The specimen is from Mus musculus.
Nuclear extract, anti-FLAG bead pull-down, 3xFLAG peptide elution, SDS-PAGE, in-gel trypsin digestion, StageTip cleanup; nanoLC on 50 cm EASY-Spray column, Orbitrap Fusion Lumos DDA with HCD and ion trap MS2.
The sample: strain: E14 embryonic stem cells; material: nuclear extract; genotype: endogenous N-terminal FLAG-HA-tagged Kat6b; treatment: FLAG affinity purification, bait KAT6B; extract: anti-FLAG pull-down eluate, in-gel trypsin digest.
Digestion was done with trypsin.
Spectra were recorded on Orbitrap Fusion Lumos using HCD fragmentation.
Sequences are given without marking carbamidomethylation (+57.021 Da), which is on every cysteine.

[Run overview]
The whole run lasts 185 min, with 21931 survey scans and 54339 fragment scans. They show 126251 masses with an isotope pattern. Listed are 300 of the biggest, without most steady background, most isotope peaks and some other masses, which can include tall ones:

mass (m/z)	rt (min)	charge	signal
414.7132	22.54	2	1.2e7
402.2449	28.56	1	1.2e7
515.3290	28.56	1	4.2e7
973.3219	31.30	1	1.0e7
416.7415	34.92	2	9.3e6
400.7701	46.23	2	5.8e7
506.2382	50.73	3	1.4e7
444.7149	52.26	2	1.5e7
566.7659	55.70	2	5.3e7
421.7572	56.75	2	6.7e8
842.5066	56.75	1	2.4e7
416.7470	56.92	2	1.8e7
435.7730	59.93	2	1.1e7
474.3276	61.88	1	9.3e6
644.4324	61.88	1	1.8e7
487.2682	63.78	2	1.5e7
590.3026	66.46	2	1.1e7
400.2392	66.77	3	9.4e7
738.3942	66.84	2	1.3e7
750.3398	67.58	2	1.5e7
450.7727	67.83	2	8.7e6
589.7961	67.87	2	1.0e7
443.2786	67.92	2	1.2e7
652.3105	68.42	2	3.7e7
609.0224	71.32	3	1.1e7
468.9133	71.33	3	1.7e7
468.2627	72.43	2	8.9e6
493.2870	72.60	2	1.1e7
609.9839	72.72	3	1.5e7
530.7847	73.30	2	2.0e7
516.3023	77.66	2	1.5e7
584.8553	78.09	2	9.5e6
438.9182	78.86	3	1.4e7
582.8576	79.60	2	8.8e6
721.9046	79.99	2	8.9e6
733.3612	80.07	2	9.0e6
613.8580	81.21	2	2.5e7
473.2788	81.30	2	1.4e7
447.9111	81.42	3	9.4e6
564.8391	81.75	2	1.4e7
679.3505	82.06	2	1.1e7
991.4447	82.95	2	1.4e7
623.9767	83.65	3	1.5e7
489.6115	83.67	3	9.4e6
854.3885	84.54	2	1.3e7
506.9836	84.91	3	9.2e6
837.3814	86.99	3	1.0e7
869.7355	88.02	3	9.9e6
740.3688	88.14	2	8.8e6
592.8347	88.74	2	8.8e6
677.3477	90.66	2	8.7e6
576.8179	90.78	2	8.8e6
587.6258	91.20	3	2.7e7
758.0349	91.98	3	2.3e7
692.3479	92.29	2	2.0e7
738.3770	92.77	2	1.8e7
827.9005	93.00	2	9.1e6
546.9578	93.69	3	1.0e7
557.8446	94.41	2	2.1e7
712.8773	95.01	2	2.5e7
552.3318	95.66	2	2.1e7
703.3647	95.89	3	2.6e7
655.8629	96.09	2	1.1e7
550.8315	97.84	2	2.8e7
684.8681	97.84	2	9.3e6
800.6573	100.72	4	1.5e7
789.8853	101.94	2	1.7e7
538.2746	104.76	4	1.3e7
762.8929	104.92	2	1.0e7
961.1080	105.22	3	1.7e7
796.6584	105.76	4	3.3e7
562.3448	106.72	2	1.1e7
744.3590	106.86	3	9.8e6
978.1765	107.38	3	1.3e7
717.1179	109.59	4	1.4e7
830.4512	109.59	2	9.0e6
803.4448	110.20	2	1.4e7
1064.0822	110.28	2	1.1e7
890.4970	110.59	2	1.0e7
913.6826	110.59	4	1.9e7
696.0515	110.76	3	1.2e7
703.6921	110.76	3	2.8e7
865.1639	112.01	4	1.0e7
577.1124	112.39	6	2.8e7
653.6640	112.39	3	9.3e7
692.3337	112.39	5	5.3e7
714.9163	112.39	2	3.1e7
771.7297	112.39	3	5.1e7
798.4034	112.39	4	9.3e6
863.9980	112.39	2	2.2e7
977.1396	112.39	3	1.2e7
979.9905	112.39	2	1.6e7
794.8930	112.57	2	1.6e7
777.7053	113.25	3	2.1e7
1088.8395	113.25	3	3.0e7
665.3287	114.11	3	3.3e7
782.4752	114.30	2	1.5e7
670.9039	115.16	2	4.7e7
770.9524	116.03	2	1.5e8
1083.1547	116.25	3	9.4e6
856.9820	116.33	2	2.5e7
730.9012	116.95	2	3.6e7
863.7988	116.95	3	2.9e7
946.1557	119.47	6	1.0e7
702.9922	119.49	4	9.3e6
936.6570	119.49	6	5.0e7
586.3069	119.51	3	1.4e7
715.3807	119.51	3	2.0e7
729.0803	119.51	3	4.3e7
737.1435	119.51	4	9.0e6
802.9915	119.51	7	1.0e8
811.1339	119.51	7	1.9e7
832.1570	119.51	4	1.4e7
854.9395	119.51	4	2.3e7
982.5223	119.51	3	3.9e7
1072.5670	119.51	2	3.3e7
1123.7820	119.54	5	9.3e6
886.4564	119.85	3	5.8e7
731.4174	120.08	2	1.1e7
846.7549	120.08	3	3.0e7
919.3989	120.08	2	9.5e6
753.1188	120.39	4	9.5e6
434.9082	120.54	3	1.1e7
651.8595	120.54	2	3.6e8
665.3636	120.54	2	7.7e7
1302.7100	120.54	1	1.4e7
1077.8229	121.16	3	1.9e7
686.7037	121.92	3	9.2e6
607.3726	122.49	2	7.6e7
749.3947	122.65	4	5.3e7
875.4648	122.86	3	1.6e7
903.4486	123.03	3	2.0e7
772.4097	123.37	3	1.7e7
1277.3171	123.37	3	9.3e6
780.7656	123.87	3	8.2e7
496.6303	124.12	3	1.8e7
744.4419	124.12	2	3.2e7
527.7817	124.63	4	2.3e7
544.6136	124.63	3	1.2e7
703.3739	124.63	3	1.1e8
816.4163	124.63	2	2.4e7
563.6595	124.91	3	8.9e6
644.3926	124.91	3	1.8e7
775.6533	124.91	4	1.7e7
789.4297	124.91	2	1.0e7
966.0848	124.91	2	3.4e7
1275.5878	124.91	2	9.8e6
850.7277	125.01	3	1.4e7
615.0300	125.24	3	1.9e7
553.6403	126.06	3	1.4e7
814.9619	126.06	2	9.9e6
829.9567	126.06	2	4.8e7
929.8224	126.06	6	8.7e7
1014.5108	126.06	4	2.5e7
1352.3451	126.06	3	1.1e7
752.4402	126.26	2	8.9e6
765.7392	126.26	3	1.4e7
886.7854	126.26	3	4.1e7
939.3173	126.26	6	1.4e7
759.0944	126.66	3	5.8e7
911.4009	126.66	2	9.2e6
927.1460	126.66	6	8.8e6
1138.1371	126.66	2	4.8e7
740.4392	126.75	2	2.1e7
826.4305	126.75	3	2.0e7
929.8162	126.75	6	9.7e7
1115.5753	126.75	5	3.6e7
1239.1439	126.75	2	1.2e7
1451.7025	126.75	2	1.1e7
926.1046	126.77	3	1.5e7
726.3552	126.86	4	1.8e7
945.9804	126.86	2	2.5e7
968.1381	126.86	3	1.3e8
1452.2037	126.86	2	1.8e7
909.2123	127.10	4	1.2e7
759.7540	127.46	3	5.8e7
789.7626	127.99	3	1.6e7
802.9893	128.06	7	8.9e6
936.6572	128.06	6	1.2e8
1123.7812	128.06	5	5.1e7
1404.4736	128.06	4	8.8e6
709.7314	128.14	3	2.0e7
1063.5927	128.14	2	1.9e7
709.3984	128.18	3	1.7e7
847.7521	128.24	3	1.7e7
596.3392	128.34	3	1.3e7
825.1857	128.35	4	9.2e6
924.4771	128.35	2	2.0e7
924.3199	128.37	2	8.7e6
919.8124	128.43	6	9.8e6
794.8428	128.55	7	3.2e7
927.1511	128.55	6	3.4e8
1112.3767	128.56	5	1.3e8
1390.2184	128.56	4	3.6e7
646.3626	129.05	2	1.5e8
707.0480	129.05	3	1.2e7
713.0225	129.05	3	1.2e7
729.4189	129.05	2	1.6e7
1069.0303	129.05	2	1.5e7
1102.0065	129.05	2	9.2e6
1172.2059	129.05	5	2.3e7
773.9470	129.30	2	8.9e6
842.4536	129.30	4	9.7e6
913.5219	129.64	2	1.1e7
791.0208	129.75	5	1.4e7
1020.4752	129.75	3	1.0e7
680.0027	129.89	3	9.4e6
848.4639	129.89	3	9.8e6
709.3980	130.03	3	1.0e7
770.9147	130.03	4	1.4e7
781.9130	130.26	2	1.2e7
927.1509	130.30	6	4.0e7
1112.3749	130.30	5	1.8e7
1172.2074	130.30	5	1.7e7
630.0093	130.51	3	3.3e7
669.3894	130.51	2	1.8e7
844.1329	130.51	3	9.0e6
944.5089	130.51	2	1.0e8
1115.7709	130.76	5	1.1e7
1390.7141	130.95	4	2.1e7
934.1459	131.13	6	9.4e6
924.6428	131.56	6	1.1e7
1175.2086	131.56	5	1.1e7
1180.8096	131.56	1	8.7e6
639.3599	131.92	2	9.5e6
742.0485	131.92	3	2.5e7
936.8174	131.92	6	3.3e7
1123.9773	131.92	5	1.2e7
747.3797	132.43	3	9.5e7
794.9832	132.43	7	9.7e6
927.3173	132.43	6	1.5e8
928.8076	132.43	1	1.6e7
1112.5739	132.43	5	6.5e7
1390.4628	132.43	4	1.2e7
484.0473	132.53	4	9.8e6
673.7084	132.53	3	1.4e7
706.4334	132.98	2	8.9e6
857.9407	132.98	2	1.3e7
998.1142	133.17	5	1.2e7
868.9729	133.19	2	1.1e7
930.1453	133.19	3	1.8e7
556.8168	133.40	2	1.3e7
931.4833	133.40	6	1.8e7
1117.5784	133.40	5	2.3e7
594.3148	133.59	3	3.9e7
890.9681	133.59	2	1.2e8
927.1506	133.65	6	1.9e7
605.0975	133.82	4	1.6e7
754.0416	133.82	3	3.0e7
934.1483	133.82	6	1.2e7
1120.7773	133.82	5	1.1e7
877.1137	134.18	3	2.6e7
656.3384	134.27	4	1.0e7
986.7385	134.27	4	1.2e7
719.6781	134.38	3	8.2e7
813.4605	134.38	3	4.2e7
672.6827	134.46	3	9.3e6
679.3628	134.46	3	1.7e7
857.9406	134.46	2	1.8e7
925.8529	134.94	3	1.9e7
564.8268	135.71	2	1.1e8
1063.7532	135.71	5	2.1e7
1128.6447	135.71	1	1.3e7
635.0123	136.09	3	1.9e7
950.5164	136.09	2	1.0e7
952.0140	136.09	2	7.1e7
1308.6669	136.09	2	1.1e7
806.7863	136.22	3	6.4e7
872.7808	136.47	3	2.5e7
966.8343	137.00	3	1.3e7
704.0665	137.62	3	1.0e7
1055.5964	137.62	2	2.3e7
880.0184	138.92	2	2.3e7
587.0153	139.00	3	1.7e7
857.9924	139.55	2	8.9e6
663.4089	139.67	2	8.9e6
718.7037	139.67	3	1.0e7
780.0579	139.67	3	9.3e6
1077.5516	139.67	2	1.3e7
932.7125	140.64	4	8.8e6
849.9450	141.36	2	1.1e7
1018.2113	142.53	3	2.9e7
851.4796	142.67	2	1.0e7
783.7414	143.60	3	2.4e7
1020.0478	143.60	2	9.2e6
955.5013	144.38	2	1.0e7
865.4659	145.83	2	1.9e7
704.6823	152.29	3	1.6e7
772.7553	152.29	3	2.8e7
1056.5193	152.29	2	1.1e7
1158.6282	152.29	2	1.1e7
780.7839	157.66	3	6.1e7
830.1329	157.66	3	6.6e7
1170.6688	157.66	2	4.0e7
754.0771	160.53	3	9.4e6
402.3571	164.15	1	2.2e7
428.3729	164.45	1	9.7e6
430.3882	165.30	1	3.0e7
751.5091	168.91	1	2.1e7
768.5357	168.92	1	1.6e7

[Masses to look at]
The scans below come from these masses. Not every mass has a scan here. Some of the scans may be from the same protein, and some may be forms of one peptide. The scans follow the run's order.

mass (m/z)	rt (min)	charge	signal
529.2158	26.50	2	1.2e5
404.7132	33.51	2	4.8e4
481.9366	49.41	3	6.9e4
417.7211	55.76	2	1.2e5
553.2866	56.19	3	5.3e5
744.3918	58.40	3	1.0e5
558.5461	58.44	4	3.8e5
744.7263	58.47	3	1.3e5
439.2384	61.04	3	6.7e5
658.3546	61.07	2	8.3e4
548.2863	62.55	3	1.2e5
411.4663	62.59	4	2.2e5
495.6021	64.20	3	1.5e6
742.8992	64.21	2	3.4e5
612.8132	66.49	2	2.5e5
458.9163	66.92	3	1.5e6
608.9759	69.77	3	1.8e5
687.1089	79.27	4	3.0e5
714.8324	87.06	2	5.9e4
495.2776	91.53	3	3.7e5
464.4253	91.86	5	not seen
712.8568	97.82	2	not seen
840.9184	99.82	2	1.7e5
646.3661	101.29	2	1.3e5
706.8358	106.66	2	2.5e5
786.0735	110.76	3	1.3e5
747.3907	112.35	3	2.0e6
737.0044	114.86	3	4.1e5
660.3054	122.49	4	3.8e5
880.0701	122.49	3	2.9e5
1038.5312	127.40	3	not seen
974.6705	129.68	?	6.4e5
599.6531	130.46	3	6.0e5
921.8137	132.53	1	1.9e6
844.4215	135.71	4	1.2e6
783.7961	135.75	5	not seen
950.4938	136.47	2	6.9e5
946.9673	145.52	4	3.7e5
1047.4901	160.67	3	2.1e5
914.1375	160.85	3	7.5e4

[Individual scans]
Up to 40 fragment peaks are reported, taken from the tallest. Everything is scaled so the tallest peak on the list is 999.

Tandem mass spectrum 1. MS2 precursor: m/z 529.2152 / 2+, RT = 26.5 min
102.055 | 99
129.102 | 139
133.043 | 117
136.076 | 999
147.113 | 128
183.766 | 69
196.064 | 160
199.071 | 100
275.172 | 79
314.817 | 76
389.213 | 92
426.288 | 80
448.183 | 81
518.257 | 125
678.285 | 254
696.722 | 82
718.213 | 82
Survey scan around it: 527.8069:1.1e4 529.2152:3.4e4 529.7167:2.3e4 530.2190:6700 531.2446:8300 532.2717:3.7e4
Putative peptide: ESYCENQK
Posterior probability: 99%
Peak labels:
Y immonium 136.076
y5 678.285
y1-H2O 129.102
y1 147.113
y4 518.257
C(cam) immonium 133.043
b2-H2O 199.071
a1 102.055
y3 389.213
y2 275.172

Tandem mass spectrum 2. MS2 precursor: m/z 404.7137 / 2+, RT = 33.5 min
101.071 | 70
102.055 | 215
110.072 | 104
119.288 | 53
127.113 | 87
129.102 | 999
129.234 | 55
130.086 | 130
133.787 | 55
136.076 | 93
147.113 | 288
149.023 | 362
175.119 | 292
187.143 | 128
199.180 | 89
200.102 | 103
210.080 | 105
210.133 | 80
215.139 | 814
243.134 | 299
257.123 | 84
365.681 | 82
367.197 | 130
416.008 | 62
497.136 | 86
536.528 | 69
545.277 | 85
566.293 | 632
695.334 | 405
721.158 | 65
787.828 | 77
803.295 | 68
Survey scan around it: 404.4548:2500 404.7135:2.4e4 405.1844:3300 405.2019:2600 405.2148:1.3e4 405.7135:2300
Putative peptide: LEAQGYK
Posterior probability: 95%
Peak labels:
y1-H2O 129.102
a2 215.139
y5 566.293
y6 695.334
b2 243.134
y1 147.113
E immonium 102.055
y1-NH3 130.086
y3 367.197
int AQ 200.102
Y immonium 136.076
int AQG 257.123
Q immonium 101.071

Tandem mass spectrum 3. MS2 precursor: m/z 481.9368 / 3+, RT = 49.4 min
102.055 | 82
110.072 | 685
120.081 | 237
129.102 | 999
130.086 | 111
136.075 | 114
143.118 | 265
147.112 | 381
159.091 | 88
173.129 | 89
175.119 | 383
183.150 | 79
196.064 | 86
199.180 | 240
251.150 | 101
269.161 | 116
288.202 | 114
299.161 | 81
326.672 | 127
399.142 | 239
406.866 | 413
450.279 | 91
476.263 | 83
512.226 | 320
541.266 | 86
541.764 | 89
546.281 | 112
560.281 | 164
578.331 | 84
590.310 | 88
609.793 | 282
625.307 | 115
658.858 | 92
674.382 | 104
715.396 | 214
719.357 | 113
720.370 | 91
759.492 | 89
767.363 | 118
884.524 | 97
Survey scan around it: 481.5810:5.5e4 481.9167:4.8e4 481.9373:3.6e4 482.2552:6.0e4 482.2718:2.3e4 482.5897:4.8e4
Putative peptide: KCSLAPLKEELR
Posterior probability: 99%
Peak labels:
y1 175.119
b5 560.281
y2 288.202
y4 546.281
y5 674.382
y7 884.524
y10^2+ 578.331
parent-NH3^3+ 476.263
E immonium 102.055

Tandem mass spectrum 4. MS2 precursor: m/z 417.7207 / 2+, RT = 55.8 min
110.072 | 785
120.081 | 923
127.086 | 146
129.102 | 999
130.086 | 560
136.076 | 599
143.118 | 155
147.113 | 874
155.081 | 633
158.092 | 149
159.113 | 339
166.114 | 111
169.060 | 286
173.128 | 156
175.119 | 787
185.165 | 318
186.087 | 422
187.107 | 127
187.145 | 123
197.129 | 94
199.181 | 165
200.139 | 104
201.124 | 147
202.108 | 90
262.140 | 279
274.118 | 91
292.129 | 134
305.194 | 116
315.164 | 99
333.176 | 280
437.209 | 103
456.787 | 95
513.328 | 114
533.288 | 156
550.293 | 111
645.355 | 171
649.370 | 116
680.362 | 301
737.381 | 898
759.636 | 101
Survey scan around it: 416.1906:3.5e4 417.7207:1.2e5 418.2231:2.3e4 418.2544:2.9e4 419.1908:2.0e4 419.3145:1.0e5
Putative peptide: no reliable match

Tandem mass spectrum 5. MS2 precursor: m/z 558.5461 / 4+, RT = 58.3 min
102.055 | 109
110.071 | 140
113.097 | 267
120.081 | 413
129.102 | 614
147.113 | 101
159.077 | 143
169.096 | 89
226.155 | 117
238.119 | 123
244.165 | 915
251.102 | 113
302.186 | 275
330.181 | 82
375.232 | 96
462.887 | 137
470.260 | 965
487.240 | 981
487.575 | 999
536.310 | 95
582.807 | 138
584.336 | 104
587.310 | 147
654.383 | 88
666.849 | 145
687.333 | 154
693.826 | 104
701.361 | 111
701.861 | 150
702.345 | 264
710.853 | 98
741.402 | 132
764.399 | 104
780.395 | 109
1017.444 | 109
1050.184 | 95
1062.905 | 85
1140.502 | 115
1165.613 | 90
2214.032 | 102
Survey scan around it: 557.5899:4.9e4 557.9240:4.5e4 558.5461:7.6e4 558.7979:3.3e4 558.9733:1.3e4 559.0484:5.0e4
Putative peptide: KNEVLPSTHGTPASASALPEPK
Posterior probability: 90%
Peak labels:
y4 470.260
y2 244.165
y1-H2O 129.102
b14-NH3^2+ 701.861
b13^2+ 666.849
H immonium 110.071
b11^2+ 582.807
y7 741.402
y2-H2O 226.155
b14-H2O^2+ 701.361
E immonium 102.055
b16-H2O^2+ 780.395
b5 584.336
y1 147.113
y6 654.383

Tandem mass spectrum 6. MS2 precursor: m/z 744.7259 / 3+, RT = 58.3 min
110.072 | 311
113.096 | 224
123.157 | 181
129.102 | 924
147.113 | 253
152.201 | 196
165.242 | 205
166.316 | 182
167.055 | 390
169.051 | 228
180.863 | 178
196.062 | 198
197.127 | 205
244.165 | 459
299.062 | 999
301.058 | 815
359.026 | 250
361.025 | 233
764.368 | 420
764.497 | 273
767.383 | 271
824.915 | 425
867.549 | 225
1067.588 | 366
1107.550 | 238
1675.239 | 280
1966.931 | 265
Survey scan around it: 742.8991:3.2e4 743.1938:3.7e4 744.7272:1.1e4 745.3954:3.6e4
Putative peptide: KNEVLPSTHGTPASASALPEPK as its M+1 isotope
Posterior probability: 60%
Peak labels:
y1-H2O 129.102
y2 244.165
b17^2+ 824.915
y11 1067.588
H immonium 110.072
y16-NH3^2+ 767.383
y1 147.113

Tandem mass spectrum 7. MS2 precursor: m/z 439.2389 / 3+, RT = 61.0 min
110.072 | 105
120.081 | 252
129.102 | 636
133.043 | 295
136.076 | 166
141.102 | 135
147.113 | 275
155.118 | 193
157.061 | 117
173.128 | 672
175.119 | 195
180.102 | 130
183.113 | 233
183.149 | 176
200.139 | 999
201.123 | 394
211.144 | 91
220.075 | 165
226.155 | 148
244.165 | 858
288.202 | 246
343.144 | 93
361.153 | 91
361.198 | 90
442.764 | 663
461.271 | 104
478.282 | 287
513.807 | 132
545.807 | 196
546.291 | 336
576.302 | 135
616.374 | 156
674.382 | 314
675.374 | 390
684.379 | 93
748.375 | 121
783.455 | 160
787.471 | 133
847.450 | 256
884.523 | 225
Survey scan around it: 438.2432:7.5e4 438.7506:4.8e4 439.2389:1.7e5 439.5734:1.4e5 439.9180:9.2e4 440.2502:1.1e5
Relative to scan 3, this peptide measures about 128.09 Da lighter. Recurring here: scan 3's y1, y2, y4, y5 and y7.
Putative peptide: CSLAPLKEELR
Posterior probability: 99%
Peak labels:
y7^2+ 442.764
y4 546.291
y5 674.382
a1 133.043
y8^2+ 478.282
y2 288.202
y7 884.523
y1 175.119
a2 220.075
y6 787.471
b3-H2O 343.144
b3 361.153

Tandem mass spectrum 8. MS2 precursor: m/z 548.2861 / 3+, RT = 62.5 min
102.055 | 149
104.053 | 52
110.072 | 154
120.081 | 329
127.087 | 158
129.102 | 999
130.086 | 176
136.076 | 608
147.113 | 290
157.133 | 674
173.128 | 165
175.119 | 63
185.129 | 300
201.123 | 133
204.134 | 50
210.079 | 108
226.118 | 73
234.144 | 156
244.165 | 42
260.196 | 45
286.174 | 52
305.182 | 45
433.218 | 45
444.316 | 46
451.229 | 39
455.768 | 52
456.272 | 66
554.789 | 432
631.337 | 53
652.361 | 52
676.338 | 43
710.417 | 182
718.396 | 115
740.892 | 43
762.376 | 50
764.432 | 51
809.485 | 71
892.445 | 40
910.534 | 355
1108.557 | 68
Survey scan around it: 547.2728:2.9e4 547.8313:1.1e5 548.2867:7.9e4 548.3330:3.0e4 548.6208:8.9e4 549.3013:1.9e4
Putative peptide: YKDKPPDFAYLASK
Posterior probability: 90%
Peak labels:
y1-H2O 129.102
Y immonium 136.076
y10^2+ 554.789
F immonium 120.081
y1 147.113
y1-NH3 130.086
y2 234.144
y4-NH3^2+ 201.123
y10 1108.557
y6 652.361
y3 305.182
y12^2+ 676.338
y12^3+ 451.229

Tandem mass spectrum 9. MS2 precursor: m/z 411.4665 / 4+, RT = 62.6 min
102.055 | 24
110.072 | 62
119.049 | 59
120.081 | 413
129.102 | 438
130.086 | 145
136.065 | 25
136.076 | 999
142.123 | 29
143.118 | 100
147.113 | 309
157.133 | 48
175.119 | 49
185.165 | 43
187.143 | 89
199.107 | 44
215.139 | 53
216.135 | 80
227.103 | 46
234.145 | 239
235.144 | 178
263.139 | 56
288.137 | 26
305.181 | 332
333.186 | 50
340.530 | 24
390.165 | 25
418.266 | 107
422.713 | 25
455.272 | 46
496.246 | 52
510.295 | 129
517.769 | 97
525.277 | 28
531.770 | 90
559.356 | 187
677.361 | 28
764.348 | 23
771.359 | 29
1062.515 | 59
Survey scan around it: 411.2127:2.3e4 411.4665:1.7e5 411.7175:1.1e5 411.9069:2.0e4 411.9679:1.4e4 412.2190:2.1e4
Same neutral mass as scan 8, at another charge and at about the same time. Shared peaks include that scan's y1, y2 and y3.
Putative peptide: YKDKPPDFAYLASK
Posterior probability: 99%
Peak labels:
Y immonium 136.076
y1-H2O 129.102
F immonium 120.081
y3 305.181
y1 147.113
y2 234.145
y1-NH3 130.086
y4 418.266
b9^2+ 531.770
y2-H2O 216.135
b9 1062.515
b8^2+ 496.246
b3-NH3 390.165
b7^2+ 422.713

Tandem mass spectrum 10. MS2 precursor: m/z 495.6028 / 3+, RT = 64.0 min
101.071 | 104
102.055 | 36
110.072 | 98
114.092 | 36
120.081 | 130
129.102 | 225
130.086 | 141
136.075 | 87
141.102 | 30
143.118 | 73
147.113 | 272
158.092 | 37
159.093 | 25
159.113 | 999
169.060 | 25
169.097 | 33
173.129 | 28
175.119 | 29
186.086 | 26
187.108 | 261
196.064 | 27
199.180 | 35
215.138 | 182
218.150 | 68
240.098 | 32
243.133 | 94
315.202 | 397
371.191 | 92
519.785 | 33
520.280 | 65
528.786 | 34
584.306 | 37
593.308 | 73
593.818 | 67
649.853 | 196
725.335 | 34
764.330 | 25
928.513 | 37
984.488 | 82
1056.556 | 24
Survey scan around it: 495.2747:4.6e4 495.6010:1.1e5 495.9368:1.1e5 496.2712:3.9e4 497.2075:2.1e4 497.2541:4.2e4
Putative peptide: SVLEQLQEKDPAK
Posterior probability: 99%
Peak labels:
a2 159.113
y3 315.202
y1 147.113
b2 187.108
y1-H2O 129.102
y11^2+ 649.853
int LE-CO 215.138
y1-NH3 130.086
Q immonium 101.071
int LE 243.133
int LEQ 371.191
y10^2+ 593.308
y2 218.150
y10-H2O^2+ 584.306
y8 928.513
E immonium 102.055
y9^2+ 528.786
b2-H2O 169.097

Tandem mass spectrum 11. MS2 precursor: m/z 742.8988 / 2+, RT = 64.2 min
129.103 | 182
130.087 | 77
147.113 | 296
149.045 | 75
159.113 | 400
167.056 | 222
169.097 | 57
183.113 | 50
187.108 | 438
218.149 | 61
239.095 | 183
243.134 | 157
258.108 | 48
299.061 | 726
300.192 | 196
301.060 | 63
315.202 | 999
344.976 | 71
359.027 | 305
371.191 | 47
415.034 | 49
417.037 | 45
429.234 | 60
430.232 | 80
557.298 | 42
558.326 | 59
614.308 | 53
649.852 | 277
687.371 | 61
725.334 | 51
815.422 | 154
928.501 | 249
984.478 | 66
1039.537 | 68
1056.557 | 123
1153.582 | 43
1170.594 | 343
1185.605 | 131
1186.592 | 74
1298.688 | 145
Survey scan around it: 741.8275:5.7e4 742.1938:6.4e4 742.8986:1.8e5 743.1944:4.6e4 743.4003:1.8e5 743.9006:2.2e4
Same neutral mass as scan 10, at another charge and at about the same time. Recurring here: that scan's b2, y1, y2, y3, y8 and y11^2+.
Putative peptide: SVLEQLQEKDPAK
Posterior probability: 99%
Peak labels:
y3 315.202
b2 187.108
a2 159.113
b10 1170.594
y1 147.113
y11^2+ 649.852
y8 928.501
b3 300.192
y1-H2O 129.103
int LE 243.134
y7 815.422
y11 1298.688
y10 1185.605
y9 1056.557
y4 430.232
y1-NH3 130.087
y9-NH3 1039.537
y2 218.149
y6 687.371
b4 429.234
y5 558.326
b2-H2O 169.097
int EQ 258.108
int LEQ 371.191
b10-NH3 1153.582
b5 557.298

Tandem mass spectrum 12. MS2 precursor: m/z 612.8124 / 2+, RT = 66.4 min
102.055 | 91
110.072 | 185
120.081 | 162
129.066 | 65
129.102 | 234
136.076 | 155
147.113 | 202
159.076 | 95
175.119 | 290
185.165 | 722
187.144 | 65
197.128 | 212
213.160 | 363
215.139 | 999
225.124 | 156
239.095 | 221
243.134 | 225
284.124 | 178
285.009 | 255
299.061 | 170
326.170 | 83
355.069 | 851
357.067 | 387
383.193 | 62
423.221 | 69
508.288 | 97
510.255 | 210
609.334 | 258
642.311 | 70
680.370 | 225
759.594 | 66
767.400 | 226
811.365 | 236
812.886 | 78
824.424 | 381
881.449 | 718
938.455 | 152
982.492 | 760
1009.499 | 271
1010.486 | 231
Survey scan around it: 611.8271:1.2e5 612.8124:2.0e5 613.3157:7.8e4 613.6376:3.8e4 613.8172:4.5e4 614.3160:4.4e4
Putative peptide: ELTGGSATFSVR
Posterior probability: 99%
Peak labels:
a2 215.139
y10 982.492
y9 881.449
y8 824.424
y1 175.119
y5 609.334
y7 767.400
y6 680.370
b2 243.134
F immonium 120.081
b2-H2O 225.124
y4 508.288
int TG 159.076
a1 102.055
b3-H2O 326.170
b4-H2O 383.193
Further peaks fit a co-eluting peptide: VLANNSLSFEK (2+), giving y1 147.113, b2 213.160, y3 423.221, y4 510.255, y8 938.455, y9 1009.499

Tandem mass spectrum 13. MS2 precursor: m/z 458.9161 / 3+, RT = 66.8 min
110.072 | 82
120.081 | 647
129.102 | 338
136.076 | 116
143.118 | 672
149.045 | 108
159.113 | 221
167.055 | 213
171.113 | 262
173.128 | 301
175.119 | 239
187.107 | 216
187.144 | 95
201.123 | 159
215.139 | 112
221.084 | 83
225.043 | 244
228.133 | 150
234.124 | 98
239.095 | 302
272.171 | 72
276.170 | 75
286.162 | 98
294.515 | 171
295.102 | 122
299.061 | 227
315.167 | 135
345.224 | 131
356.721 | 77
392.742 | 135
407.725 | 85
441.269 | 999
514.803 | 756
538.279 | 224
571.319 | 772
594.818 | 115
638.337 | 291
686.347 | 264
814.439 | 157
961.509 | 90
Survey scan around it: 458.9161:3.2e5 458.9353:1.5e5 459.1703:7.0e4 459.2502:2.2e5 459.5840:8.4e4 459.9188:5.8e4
Putative peptide: VSLNFKDPEAVR
Posterior probability: 99%
Peak labels:
y5 571.319
F immonium 120.081
y11^2+ 638.337
y6 686.347
y1 175.119
y9^2+ 538.279
a2 159.113
b2 187.107
y7 814.439
int SLN 315.167
y3 345.224
y10^2+ 594.818
y5^2+ 286.162
y8 961.509
y7^2+ 407.725

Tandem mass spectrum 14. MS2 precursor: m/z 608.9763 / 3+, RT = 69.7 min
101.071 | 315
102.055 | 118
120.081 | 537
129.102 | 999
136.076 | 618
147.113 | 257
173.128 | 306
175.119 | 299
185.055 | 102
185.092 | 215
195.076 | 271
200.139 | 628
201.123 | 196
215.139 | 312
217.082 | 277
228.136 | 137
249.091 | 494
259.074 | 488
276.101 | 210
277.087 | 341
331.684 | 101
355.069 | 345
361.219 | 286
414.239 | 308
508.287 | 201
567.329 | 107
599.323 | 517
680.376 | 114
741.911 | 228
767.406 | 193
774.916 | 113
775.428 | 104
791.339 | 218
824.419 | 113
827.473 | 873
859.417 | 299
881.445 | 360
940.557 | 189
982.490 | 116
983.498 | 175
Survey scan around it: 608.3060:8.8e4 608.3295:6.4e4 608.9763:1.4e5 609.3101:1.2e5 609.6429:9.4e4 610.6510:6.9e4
Relative to scan 12, this peptide measures about 600.30 Da heavier. The peaks in common include that scan's y1, y4, y6, y7, y8, y9 and y10.
Putative peptide: M(ox)EPVKELTGGSATFSVR
Posterior probability: 99%
Peak labels:
F immonium 120.081
a2 249.091
b2-H2O 259.074
y9 881.445
b2 277.087
y1 175.119
y3 361.219
y4 508.287
y7 767.406
b9-H2O 983.498
E immonium 102.055
y10 982.490
y6 680.376
y8 824.419
y15^2+ 774.916
y6-H2O^2+ 331.684

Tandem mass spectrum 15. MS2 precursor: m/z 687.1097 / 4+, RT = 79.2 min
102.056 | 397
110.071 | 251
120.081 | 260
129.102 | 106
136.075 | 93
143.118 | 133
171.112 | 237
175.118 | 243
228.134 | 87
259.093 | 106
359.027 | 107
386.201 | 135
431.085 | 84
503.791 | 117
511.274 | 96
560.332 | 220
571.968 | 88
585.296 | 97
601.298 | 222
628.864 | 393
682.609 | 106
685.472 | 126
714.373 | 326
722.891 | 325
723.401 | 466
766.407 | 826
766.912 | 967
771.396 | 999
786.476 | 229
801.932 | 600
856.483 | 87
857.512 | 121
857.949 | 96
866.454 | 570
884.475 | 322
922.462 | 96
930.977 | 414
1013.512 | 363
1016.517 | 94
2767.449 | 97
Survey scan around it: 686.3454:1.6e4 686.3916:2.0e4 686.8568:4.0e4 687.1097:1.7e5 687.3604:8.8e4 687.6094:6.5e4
Putative peptide: REVESIGLEEASGMHLPERPIAAPR as its M+1 isotope
Posterior probability: 99%
Peak labels:
b7 771.396
y14^2+ iso1 766.912
y14^2+ 766.407
y15^2+ 801.932
y16^2+ 866.454
y17^2+ 930.977
E immonium 102.056
y11^2+ 628.864
b9 1013.512
b6 714.373
y13^2+ 722.891
b8 884.475
H immonium 110.071
y1 175.118
int IG 171.112
b5 601.298
y10^2+ 560.332
b7^2+ 386.201
int IG-CO 143.118
y9^2+ 503.791
int EE 259.093
parent-NH3^4+ 682.609
y14^3+ 511.274
y16-NH3^2+ 857.949
y17-NH3^2+ 922.462
a8 856.483

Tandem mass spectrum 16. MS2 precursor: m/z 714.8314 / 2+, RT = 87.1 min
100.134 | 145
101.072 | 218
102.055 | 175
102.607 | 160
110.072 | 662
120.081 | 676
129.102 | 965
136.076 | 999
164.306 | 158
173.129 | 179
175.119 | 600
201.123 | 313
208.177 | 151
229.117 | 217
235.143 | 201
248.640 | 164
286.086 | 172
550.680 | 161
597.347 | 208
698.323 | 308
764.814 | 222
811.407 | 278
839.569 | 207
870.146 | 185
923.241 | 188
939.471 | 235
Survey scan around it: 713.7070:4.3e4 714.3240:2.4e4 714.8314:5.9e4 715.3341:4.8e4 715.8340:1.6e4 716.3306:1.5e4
Putative peptide: DLM(ox)NQLCTYVR
Posterior probability: 99%
Peak labels:
Y immonium 136.076
y1 175.119
a2 201.123
y5 698.323
y6 811.407
y7 939.471
Q immonium 101.072
b2 229.117

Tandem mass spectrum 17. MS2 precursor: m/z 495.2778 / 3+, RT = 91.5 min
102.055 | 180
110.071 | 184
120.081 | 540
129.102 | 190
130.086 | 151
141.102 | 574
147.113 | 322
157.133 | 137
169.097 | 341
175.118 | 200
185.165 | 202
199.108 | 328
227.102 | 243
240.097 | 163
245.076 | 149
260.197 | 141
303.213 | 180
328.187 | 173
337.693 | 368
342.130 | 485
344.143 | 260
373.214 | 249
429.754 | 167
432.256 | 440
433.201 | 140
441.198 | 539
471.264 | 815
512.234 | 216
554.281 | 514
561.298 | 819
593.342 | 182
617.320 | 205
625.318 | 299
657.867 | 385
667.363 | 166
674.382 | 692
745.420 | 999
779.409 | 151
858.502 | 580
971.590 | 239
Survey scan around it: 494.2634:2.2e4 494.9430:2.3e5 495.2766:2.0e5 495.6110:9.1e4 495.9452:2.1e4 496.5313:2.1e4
Putative peptide: APEDVILALEERK as its M+1 isotope
Posterior probability: 99%
Peak labels:
y6 745.420
y4 561.298
y12^3+ 471.264
y5 674.382
y7 858.502
a2 141.102
int PEDV 441.198
int PEDVI 554.281
int PED 342.130
y3 432.256
y11^2+ 657.867
y5^2+ 337.693
b2 169.097
int PE-CO 199.108
y1 147.113
b6 625.318
int EDV 344.143
y6^2+ 373.214
int PE 227.102
y8 971.590
b5 512.234
y1-H2O 129.102
y10^2+ 593.342
E immonium 102.055
y2 303.213
int DVI 328.187
y7^2+ 429.754
int PEDVIL 667.363
y1-NH3 130.086
int ED 245.076

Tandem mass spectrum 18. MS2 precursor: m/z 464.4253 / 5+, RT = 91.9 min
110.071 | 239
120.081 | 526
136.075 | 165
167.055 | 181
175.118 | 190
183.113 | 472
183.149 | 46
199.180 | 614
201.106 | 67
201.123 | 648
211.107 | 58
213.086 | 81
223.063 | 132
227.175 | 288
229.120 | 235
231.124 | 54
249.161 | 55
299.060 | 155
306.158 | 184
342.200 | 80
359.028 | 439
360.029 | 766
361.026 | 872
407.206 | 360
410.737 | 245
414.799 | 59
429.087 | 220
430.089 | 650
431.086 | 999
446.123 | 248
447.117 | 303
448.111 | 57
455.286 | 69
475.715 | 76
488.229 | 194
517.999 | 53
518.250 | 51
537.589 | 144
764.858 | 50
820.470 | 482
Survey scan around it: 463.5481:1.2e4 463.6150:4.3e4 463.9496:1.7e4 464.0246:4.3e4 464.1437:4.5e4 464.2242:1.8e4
Putative peptide: EVPDYLDHIKHPMDFATMR as its M+3 isotope
Posterior probability: 45%
Peak labels:
a2 201.123
F immonium 120.081
y3 407.206
H immonium 110.071
b2 229.120
y1 175.118
y2 306.158
Y immonium 136.075
y8-H2O^2+ 475.715
b2-H2O 211.107

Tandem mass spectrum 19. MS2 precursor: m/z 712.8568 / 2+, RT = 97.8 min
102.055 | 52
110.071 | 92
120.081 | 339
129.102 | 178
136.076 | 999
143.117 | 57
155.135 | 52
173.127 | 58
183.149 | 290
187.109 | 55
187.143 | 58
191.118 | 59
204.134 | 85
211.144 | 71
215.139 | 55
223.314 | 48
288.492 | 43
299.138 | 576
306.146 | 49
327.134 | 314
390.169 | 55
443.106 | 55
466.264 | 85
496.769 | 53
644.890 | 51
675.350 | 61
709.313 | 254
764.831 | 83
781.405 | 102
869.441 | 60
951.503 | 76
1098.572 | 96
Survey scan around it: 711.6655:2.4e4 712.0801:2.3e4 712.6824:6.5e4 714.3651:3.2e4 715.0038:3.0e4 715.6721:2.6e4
Putative peptide: YYFAVDTVYVGK
Posterior probability: 90%
Peak labels:
Y immonium 136.076
a2 299.138
F immonium 120.081
b2 327.134
y1-H2O 129.102
y7 781.405
y10 1098.572
y4 466.264
y2 204.134
y9 951.503
y2-NH3 187.109

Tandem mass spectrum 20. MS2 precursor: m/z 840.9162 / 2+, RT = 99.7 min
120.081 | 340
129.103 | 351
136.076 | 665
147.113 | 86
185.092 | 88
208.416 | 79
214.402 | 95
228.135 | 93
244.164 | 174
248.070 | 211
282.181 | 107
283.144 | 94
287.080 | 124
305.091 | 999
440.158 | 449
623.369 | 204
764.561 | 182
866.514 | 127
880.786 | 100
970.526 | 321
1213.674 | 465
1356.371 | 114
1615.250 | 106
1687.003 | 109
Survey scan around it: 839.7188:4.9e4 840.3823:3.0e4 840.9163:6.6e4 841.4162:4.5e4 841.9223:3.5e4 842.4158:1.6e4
Putative peptide: CSGYPSYPALIIDPK
Posterior probability: 90%
Peak labels:
b3 305.091
Y immonium 136.076
y11 1213.674
y1-H2O 129.103
b2 248.070
y2 244.164
b3-H2O 287.080
int PAL 282.181
int PS 185.092
y1 147.113

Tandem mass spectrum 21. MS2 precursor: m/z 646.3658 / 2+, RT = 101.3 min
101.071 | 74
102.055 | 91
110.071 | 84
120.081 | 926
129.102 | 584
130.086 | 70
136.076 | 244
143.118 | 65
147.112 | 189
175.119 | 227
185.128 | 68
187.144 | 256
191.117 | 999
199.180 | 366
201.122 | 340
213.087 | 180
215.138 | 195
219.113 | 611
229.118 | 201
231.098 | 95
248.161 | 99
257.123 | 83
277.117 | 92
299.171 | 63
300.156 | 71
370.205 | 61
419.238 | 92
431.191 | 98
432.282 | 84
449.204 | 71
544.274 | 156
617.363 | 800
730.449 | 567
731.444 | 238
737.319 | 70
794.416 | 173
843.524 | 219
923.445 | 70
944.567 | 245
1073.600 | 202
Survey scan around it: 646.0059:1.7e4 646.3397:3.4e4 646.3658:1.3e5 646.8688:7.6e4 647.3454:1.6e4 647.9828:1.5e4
Putative peptide: AFETLLGQALTK
Posterior probability: 99%
Peak labels:
a2 191.117
F immonium 120.081
y6 617.363
b2 219.113
y1-H2O 129.102
y7 730.449
int TL-CO 187.144
y9 944.567
y8 843.524
y10 1073.600
int TL 215.138
y1 147.112
int ET-H2O 213.087
b5-H2O 544.274
y2 248.161
b4-H2O 431.191
int ET 231.098
int FE 277.117
E immonium 102.055
y4 432.282
int GQA 257.123
Q immonium 101.071
b4 449.204
y1-NH3 130.086
int AL 185.128
int LGQ 299.171

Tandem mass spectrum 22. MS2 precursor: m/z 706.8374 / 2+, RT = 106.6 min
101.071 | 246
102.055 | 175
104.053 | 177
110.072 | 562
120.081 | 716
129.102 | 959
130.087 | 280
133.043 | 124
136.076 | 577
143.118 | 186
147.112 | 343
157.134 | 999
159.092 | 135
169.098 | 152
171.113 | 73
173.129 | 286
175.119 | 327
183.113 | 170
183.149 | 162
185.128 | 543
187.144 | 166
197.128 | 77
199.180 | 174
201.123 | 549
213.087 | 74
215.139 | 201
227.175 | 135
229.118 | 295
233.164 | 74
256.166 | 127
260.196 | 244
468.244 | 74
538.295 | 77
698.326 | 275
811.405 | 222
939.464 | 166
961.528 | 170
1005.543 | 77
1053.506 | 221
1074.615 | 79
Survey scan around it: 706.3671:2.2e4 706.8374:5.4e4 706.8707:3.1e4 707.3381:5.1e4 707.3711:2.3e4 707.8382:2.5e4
Relative to scan 16, this peptide measures about 15.99 Da lighter. Shared peaks include that scan's b2, y1, y5, y6 and y7.
Putative peptide: DLMNQLCTYVR
Posterior probability: 99%
Peak labels:
Y immonium 136.076
a2 201.123
y1 175.119
b2 229.118
y5 698.326
Q immonium 101.071
y6 811.405
y8 1053.506
M immonium 104.053
y7 939.464
C(cam) immonium 133.043
y4 538.295

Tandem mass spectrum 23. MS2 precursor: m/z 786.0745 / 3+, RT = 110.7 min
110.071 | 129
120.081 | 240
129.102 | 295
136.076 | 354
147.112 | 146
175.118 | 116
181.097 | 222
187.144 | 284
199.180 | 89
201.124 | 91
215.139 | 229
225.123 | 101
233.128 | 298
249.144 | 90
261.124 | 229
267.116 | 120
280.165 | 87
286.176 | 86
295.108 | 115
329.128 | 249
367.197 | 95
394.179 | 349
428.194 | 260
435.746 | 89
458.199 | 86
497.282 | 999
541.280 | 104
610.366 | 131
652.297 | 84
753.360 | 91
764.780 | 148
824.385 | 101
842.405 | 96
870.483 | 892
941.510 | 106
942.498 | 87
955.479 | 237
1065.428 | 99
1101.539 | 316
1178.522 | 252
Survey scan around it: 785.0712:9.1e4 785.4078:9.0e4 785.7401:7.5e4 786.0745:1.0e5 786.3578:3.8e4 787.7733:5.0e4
Putative peptide: TLAEPCAVLPTVCAPYIPPQR as its M+3 isotope
Posterior probability: 99%
Peak labels:
y4 497.282
y7 870.483
Y immonium 136.076
y9 1101.539
int PY-CO 233.128
a2 187.144
int PCAV 428.194
int PCA 329.128
b9 955.479
int PY 261.124
b2 215.139
y5 610.366
y1 175.118
y8 941.510
int PCAVL 541.280
b8-H2O 824.385
b8 842.405
int TV 201.124
y4^2+ 249.144
y7^2+ 435.746
b3 286.176

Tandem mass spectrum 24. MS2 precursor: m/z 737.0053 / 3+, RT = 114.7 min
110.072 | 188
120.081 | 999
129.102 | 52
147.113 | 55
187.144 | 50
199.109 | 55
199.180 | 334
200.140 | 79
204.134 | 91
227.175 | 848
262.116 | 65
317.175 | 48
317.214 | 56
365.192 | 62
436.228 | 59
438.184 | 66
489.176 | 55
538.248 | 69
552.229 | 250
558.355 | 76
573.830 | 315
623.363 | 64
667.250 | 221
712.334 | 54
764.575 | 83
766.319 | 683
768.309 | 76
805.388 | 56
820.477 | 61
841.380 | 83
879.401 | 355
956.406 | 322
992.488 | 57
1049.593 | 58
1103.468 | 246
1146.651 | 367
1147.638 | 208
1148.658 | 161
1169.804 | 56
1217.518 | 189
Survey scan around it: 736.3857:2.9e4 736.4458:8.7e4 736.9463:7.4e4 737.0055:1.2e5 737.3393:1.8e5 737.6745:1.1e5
Putative peptide: NLHAFEEDFNLIVDNCMK
Posterior probability: 99%
Peak labels:
F immonium 120.081
y6 766.319
y7 879.401
b8 956.406
y4 552.229
b9 1103.468
y5 667.250
b10 1217.518
H immonium 110.072
b7 841.380
a2 200.140
y3 438.184
int FN 262.116
b3 365.192
b4 436.228
y8 992.488
y1 147.113
int VDNC 489.176
b6 712.334
y1-H2O 129.102
Further peaks fit a co-eluting peptide: LLVPTQYVGAIIGK (2+), giving y2 204.134, b2 227.175, y3 317.214, y6 558.355, y10 1049.593, y11 1146.651

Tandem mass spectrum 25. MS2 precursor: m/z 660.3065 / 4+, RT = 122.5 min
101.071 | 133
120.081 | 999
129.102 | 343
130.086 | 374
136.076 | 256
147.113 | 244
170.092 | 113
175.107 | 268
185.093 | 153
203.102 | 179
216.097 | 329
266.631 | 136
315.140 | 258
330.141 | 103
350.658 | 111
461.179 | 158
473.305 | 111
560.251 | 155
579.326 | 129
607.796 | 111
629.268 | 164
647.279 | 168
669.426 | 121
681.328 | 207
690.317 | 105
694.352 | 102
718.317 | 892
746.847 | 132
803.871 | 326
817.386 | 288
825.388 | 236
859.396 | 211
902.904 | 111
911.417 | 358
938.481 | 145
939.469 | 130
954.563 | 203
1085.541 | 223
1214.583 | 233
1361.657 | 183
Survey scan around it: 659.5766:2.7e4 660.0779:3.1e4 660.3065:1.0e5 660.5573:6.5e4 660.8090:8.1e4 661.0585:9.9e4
Putative peptide: KGDCVSAVSQNMFEFLMDRFEK
Posterior probability: 99%
Peak labels:
F immonium 120.081
b7 718.317
y1-NH3 130.086
y14^2+ 911.417
y1-H2O 129.102
int SQ 216.097
y12^2+ 803.871
b8 817.386
b6-H2O^2+ 315.140
y1 147.113
y6 825.388
y9 1214.583
y8 1085.541
y13-NH3^2+ 859.396
y10^2+ 681.328
y10 1361.657
b6 647.279
b6-H2O 629.268
b4 461.179
b5 560.251
y7 938.481
Q immonium 101.071
y11^2+ 746.847
y4 579.326
b7-H2O^2+ 350.658
y14-NH3^2+ 902.904
y9^2+ 607.796
a7 690.317
int SQN 330.141
y5 694.352

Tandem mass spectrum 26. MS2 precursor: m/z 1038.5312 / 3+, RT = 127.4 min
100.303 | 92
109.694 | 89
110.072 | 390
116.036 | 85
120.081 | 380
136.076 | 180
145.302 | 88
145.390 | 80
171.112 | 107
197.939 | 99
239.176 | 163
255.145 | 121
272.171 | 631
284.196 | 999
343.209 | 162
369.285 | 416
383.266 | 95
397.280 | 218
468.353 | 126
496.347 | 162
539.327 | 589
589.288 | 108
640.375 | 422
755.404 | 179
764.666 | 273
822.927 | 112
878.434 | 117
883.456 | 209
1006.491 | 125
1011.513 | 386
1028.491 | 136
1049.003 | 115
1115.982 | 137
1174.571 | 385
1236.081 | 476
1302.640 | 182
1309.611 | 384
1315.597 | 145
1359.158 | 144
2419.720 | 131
Putative peptide: LGLLVFPYLHQ(deam)DWEVQYQQDTPVAPR
Posterior probability: 80%
Peak labels:
b3 284.196
y2 272.171
y5 539.327
y20^2+ 1236.081
y6 640.375
a4 369.285
H immonium 110.072
y9 1011.513
y10 1174.571
y21^2+ 1309.611
F immonium 120.081
b4 397.280
y8 883.456
y11 1302.640
Y immonium 136.076
y7 755.404
b5 496.347
y3 343.209
y22^2+ 1359.158
a5 468.353
y2-NH3 255.145
b2 171.112
int GLLV 383.266

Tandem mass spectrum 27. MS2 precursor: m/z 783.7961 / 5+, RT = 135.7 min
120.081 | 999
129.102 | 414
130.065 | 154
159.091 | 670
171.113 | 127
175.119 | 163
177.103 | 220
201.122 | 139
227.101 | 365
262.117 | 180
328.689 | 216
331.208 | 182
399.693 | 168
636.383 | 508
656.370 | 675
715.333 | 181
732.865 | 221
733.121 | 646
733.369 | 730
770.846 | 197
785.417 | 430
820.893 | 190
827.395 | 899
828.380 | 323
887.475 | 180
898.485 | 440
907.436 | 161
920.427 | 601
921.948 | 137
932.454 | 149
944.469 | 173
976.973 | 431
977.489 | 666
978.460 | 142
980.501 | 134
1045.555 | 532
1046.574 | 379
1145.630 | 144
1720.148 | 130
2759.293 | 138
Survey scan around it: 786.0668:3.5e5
Putative peptide: KTDDDRWGHVVCALWIPEVGFANTVFIEPIDGVR as its M+3 isotope
Posterior probability: 90%
Peak labels:
F immonium 120.081
b14^2+ 827.395
y6 656.370
W immonium 159.091
b15^2+ 920.427
y9 1045.555
y8 898.485
b16^2+ 976.973
y7 785.417
int PE 227.101
y6^2+ 328.689
b13^2+ 770.846
y3 331.208
y1 175.119
int TV 201.122
y18^2+ 980.501

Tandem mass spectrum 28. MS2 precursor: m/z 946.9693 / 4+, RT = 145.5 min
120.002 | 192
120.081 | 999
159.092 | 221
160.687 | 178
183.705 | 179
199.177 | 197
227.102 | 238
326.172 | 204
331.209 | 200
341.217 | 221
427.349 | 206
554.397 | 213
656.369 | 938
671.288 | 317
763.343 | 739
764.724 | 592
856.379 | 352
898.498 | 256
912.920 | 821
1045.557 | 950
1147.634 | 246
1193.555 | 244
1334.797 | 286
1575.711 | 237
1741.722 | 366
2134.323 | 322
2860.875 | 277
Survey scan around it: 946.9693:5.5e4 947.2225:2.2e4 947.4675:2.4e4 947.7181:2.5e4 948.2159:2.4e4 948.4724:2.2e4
Putative peptide: TDDDRWGHVVCALWIPEVGFANTVFIEPIDGVR as its M+1 isotope
Posterior probability: 85%
Peak labels:
F immonium 120.081
y9 1045.557
y6 656.369
b15^2+ 912.920
b13^2+ 763.343
b14^2+ 856.379
b11^2+ 671.288
y8 898.498
int PE 227.102
W immonium 159.092
int PEV 326.172
y3 331.209

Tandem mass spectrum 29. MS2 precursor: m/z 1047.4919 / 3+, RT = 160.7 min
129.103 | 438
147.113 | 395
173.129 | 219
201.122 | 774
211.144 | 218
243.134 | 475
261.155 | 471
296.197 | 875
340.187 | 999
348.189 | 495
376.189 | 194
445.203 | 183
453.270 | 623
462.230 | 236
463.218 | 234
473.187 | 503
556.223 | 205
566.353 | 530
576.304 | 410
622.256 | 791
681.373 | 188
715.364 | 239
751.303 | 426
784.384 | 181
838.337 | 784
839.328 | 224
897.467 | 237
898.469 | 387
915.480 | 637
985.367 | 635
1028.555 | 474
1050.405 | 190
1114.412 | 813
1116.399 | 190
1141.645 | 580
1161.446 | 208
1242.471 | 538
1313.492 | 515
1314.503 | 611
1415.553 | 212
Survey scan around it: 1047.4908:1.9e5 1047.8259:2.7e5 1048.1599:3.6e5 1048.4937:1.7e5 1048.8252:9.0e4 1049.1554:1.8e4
Putative peptide: ISIFDPLEIILEDDLTAQEM(ox)SECNSNK
Posterior probability: 99%
Peak labels:
int PLE 340.187
b3-H2O 296.197
y9 1114.412
y5 622.256
y7 838.337
b2 201.122
b8 915.480
y8 985.367
int PLEI 453.270
y11 iso1 1314.503
b10 1141.645
y10 1242.471
int PLEII 566.353
y11 1313.492
int LEDD 473.187
y3 348.189
int LE 243.134
b9 1028.555
y2 261.155
y1-H2O 129.103
y6 751.303
b5 576.304
y1 147.113
b8-H2O 897.467
y4 462.230
int SIFD 463.218
a2 173.129
int PL 211.144
int IFD 376.189
y4-NH3 445.203

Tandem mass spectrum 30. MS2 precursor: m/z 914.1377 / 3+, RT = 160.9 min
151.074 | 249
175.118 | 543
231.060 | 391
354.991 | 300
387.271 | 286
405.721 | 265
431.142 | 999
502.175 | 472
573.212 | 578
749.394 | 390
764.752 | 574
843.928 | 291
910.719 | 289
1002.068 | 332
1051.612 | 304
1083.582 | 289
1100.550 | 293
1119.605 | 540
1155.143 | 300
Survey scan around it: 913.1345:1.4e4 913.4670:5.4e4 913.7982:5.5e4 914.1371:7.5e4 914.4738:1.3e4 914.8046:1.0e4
Putative peptide: DDEAAAVALSSLVHALDELN(deam)M(ox)VAIVR as its M+1 isotope
Posterior probability: 80%
Runners-up: DDEAAAVALSSLVHALDELNM(ox)VAIVR as its M+2 isotope 10%
Peak labels (top candidate):
b4 431.142
b6 573.212
y1 175.118
y21^2+ 1119.605
b5 502.175
b2 231.060
y13^2+ 749.394
y3 387.271

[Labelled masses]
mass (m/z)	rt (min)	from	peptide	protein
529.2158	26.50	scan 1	ESYCENQK	Brd1
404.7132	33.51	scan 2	LEAQGYK	Brd1
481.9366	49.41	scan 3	KCSLAPLKEELR	Mettl16
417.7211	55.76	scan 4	not assigned	-
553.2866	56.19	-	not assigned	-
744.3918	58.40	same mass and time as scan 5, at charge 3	KNEVLPSTHGTPASASALPEPK	Brd1
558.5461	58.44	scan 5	KNEVLPSTHGTPASASALPEPK	Brd1
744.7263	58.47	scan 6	KNEVLPSTHGTPASASALPEPK as its M+1 isotope (uncertain)	Brd1, if the peptide is right
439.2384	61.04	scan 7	CSLAPLKEELR	Mettl16
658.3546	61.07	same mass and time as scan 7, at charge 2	CSLAPLKEELR	Mettl16
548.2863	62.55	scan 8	YKDKPPDFAYLASK	Mettl16
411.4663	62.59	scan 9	YKDKPPDFAYLASK	Mettl16
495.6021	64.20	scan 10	SVLEQLQEKDPAK	Brd1
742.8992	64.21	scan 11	SVLEQLQEKDPAK	Brd1
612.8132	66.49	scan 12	ELTGGSATFSVR	Brd1
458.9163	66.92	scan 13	VSLNFKDPEAVR	Mettl16
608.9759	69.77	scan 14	M(ox)EPVKELTGGSATFSVR	Brd1
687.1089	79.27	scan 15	REVESIGLEEASGMHLPERPIAAPR as its M+1 isotope	Brd1
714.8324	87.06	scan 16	DLM(ox)NQLCTYVR	Mettl16
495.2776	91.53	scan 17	APEDVILALEERK as its M+1 isotope	Mettl16
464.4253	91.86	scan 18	EVPDYLDHIKHPMDFATMR as its M+3 isotope (only a guess)	Brd1, if the peptide is right
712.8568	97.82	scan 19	YYFAVDTVYVGK	Yif1b
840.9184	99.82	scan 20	CSGYPSYPALIIDPK	Brd1
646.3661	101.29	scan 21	AFETLLGQALTK	Lmo7
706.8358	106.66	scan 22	DLMNQLCTYVR	Mettl16
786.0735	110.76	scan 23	TLAEPCAVLPTVCAPYIPPQR as its M+3 isotope	Brd1
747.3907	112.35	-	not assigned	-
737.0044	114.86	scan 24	NLHAFEEDFNLIVDNCMK	Brd1
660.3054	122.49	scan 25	KGDCVSAVSQNMFEFLMDRFEK	Brd1
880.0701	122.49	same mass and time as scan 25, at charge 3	KGDCVSAVSQNMFEFLMDRFEK	Brd1
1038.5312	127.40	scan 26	LGLLVFPYLHQ(deam)DWEVQYQQDTPVAPR (uncertain)	Yif1b, if the peptide is right
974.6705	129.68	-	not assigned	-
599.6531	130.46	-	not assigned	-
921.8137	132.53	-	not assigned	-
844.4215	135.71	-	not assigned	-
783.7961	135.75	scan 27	KTDDDRWGHVVCALWIPEVGFANTVFIEPIDGVR as its M+3 isotope	Brd1
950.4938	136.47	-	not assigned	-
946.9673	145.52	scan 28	TDDDRWGHVVCALWIPEVGFANTVFIEPIDGVR as its M+1 isotope	Brd1
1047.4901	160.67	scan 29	ISIFDPLEIILEDDLTAQEM(ox)SECNSNK	Brd1
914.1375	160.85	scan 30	DDEAAAVALSSLVHALDELN(deam)M(ox)VAIVR as its M+1 isotope (uncertain)	Xrcc5

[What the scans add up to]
- Scans 1, 2, 5, 10, 11, 12, 14, 15, 20, 23, 24, 25, 27, 28 and 29: 14 peptides of Bromodomain-containing protein 1 (Brd1, G5E8P1). These scans cover residues 51-77, 100-121, 174-203, 283-316, 364-380, 436-456, 573-585, 616-640, 668-692 and 937-951 of its 1058 residues. Scans 6 and 18 may belong here too.
- Scans 3, 7, 8, 9, 13, 16, 17 and 22: 6 peptides of RNA N(6)-adenosine-methyltransferase METTL16 (Mettl16, Q9CQG2). These scans cover residues 13-26, 42-53, 252-263, 398-410 and 534-544 of its 553 residues.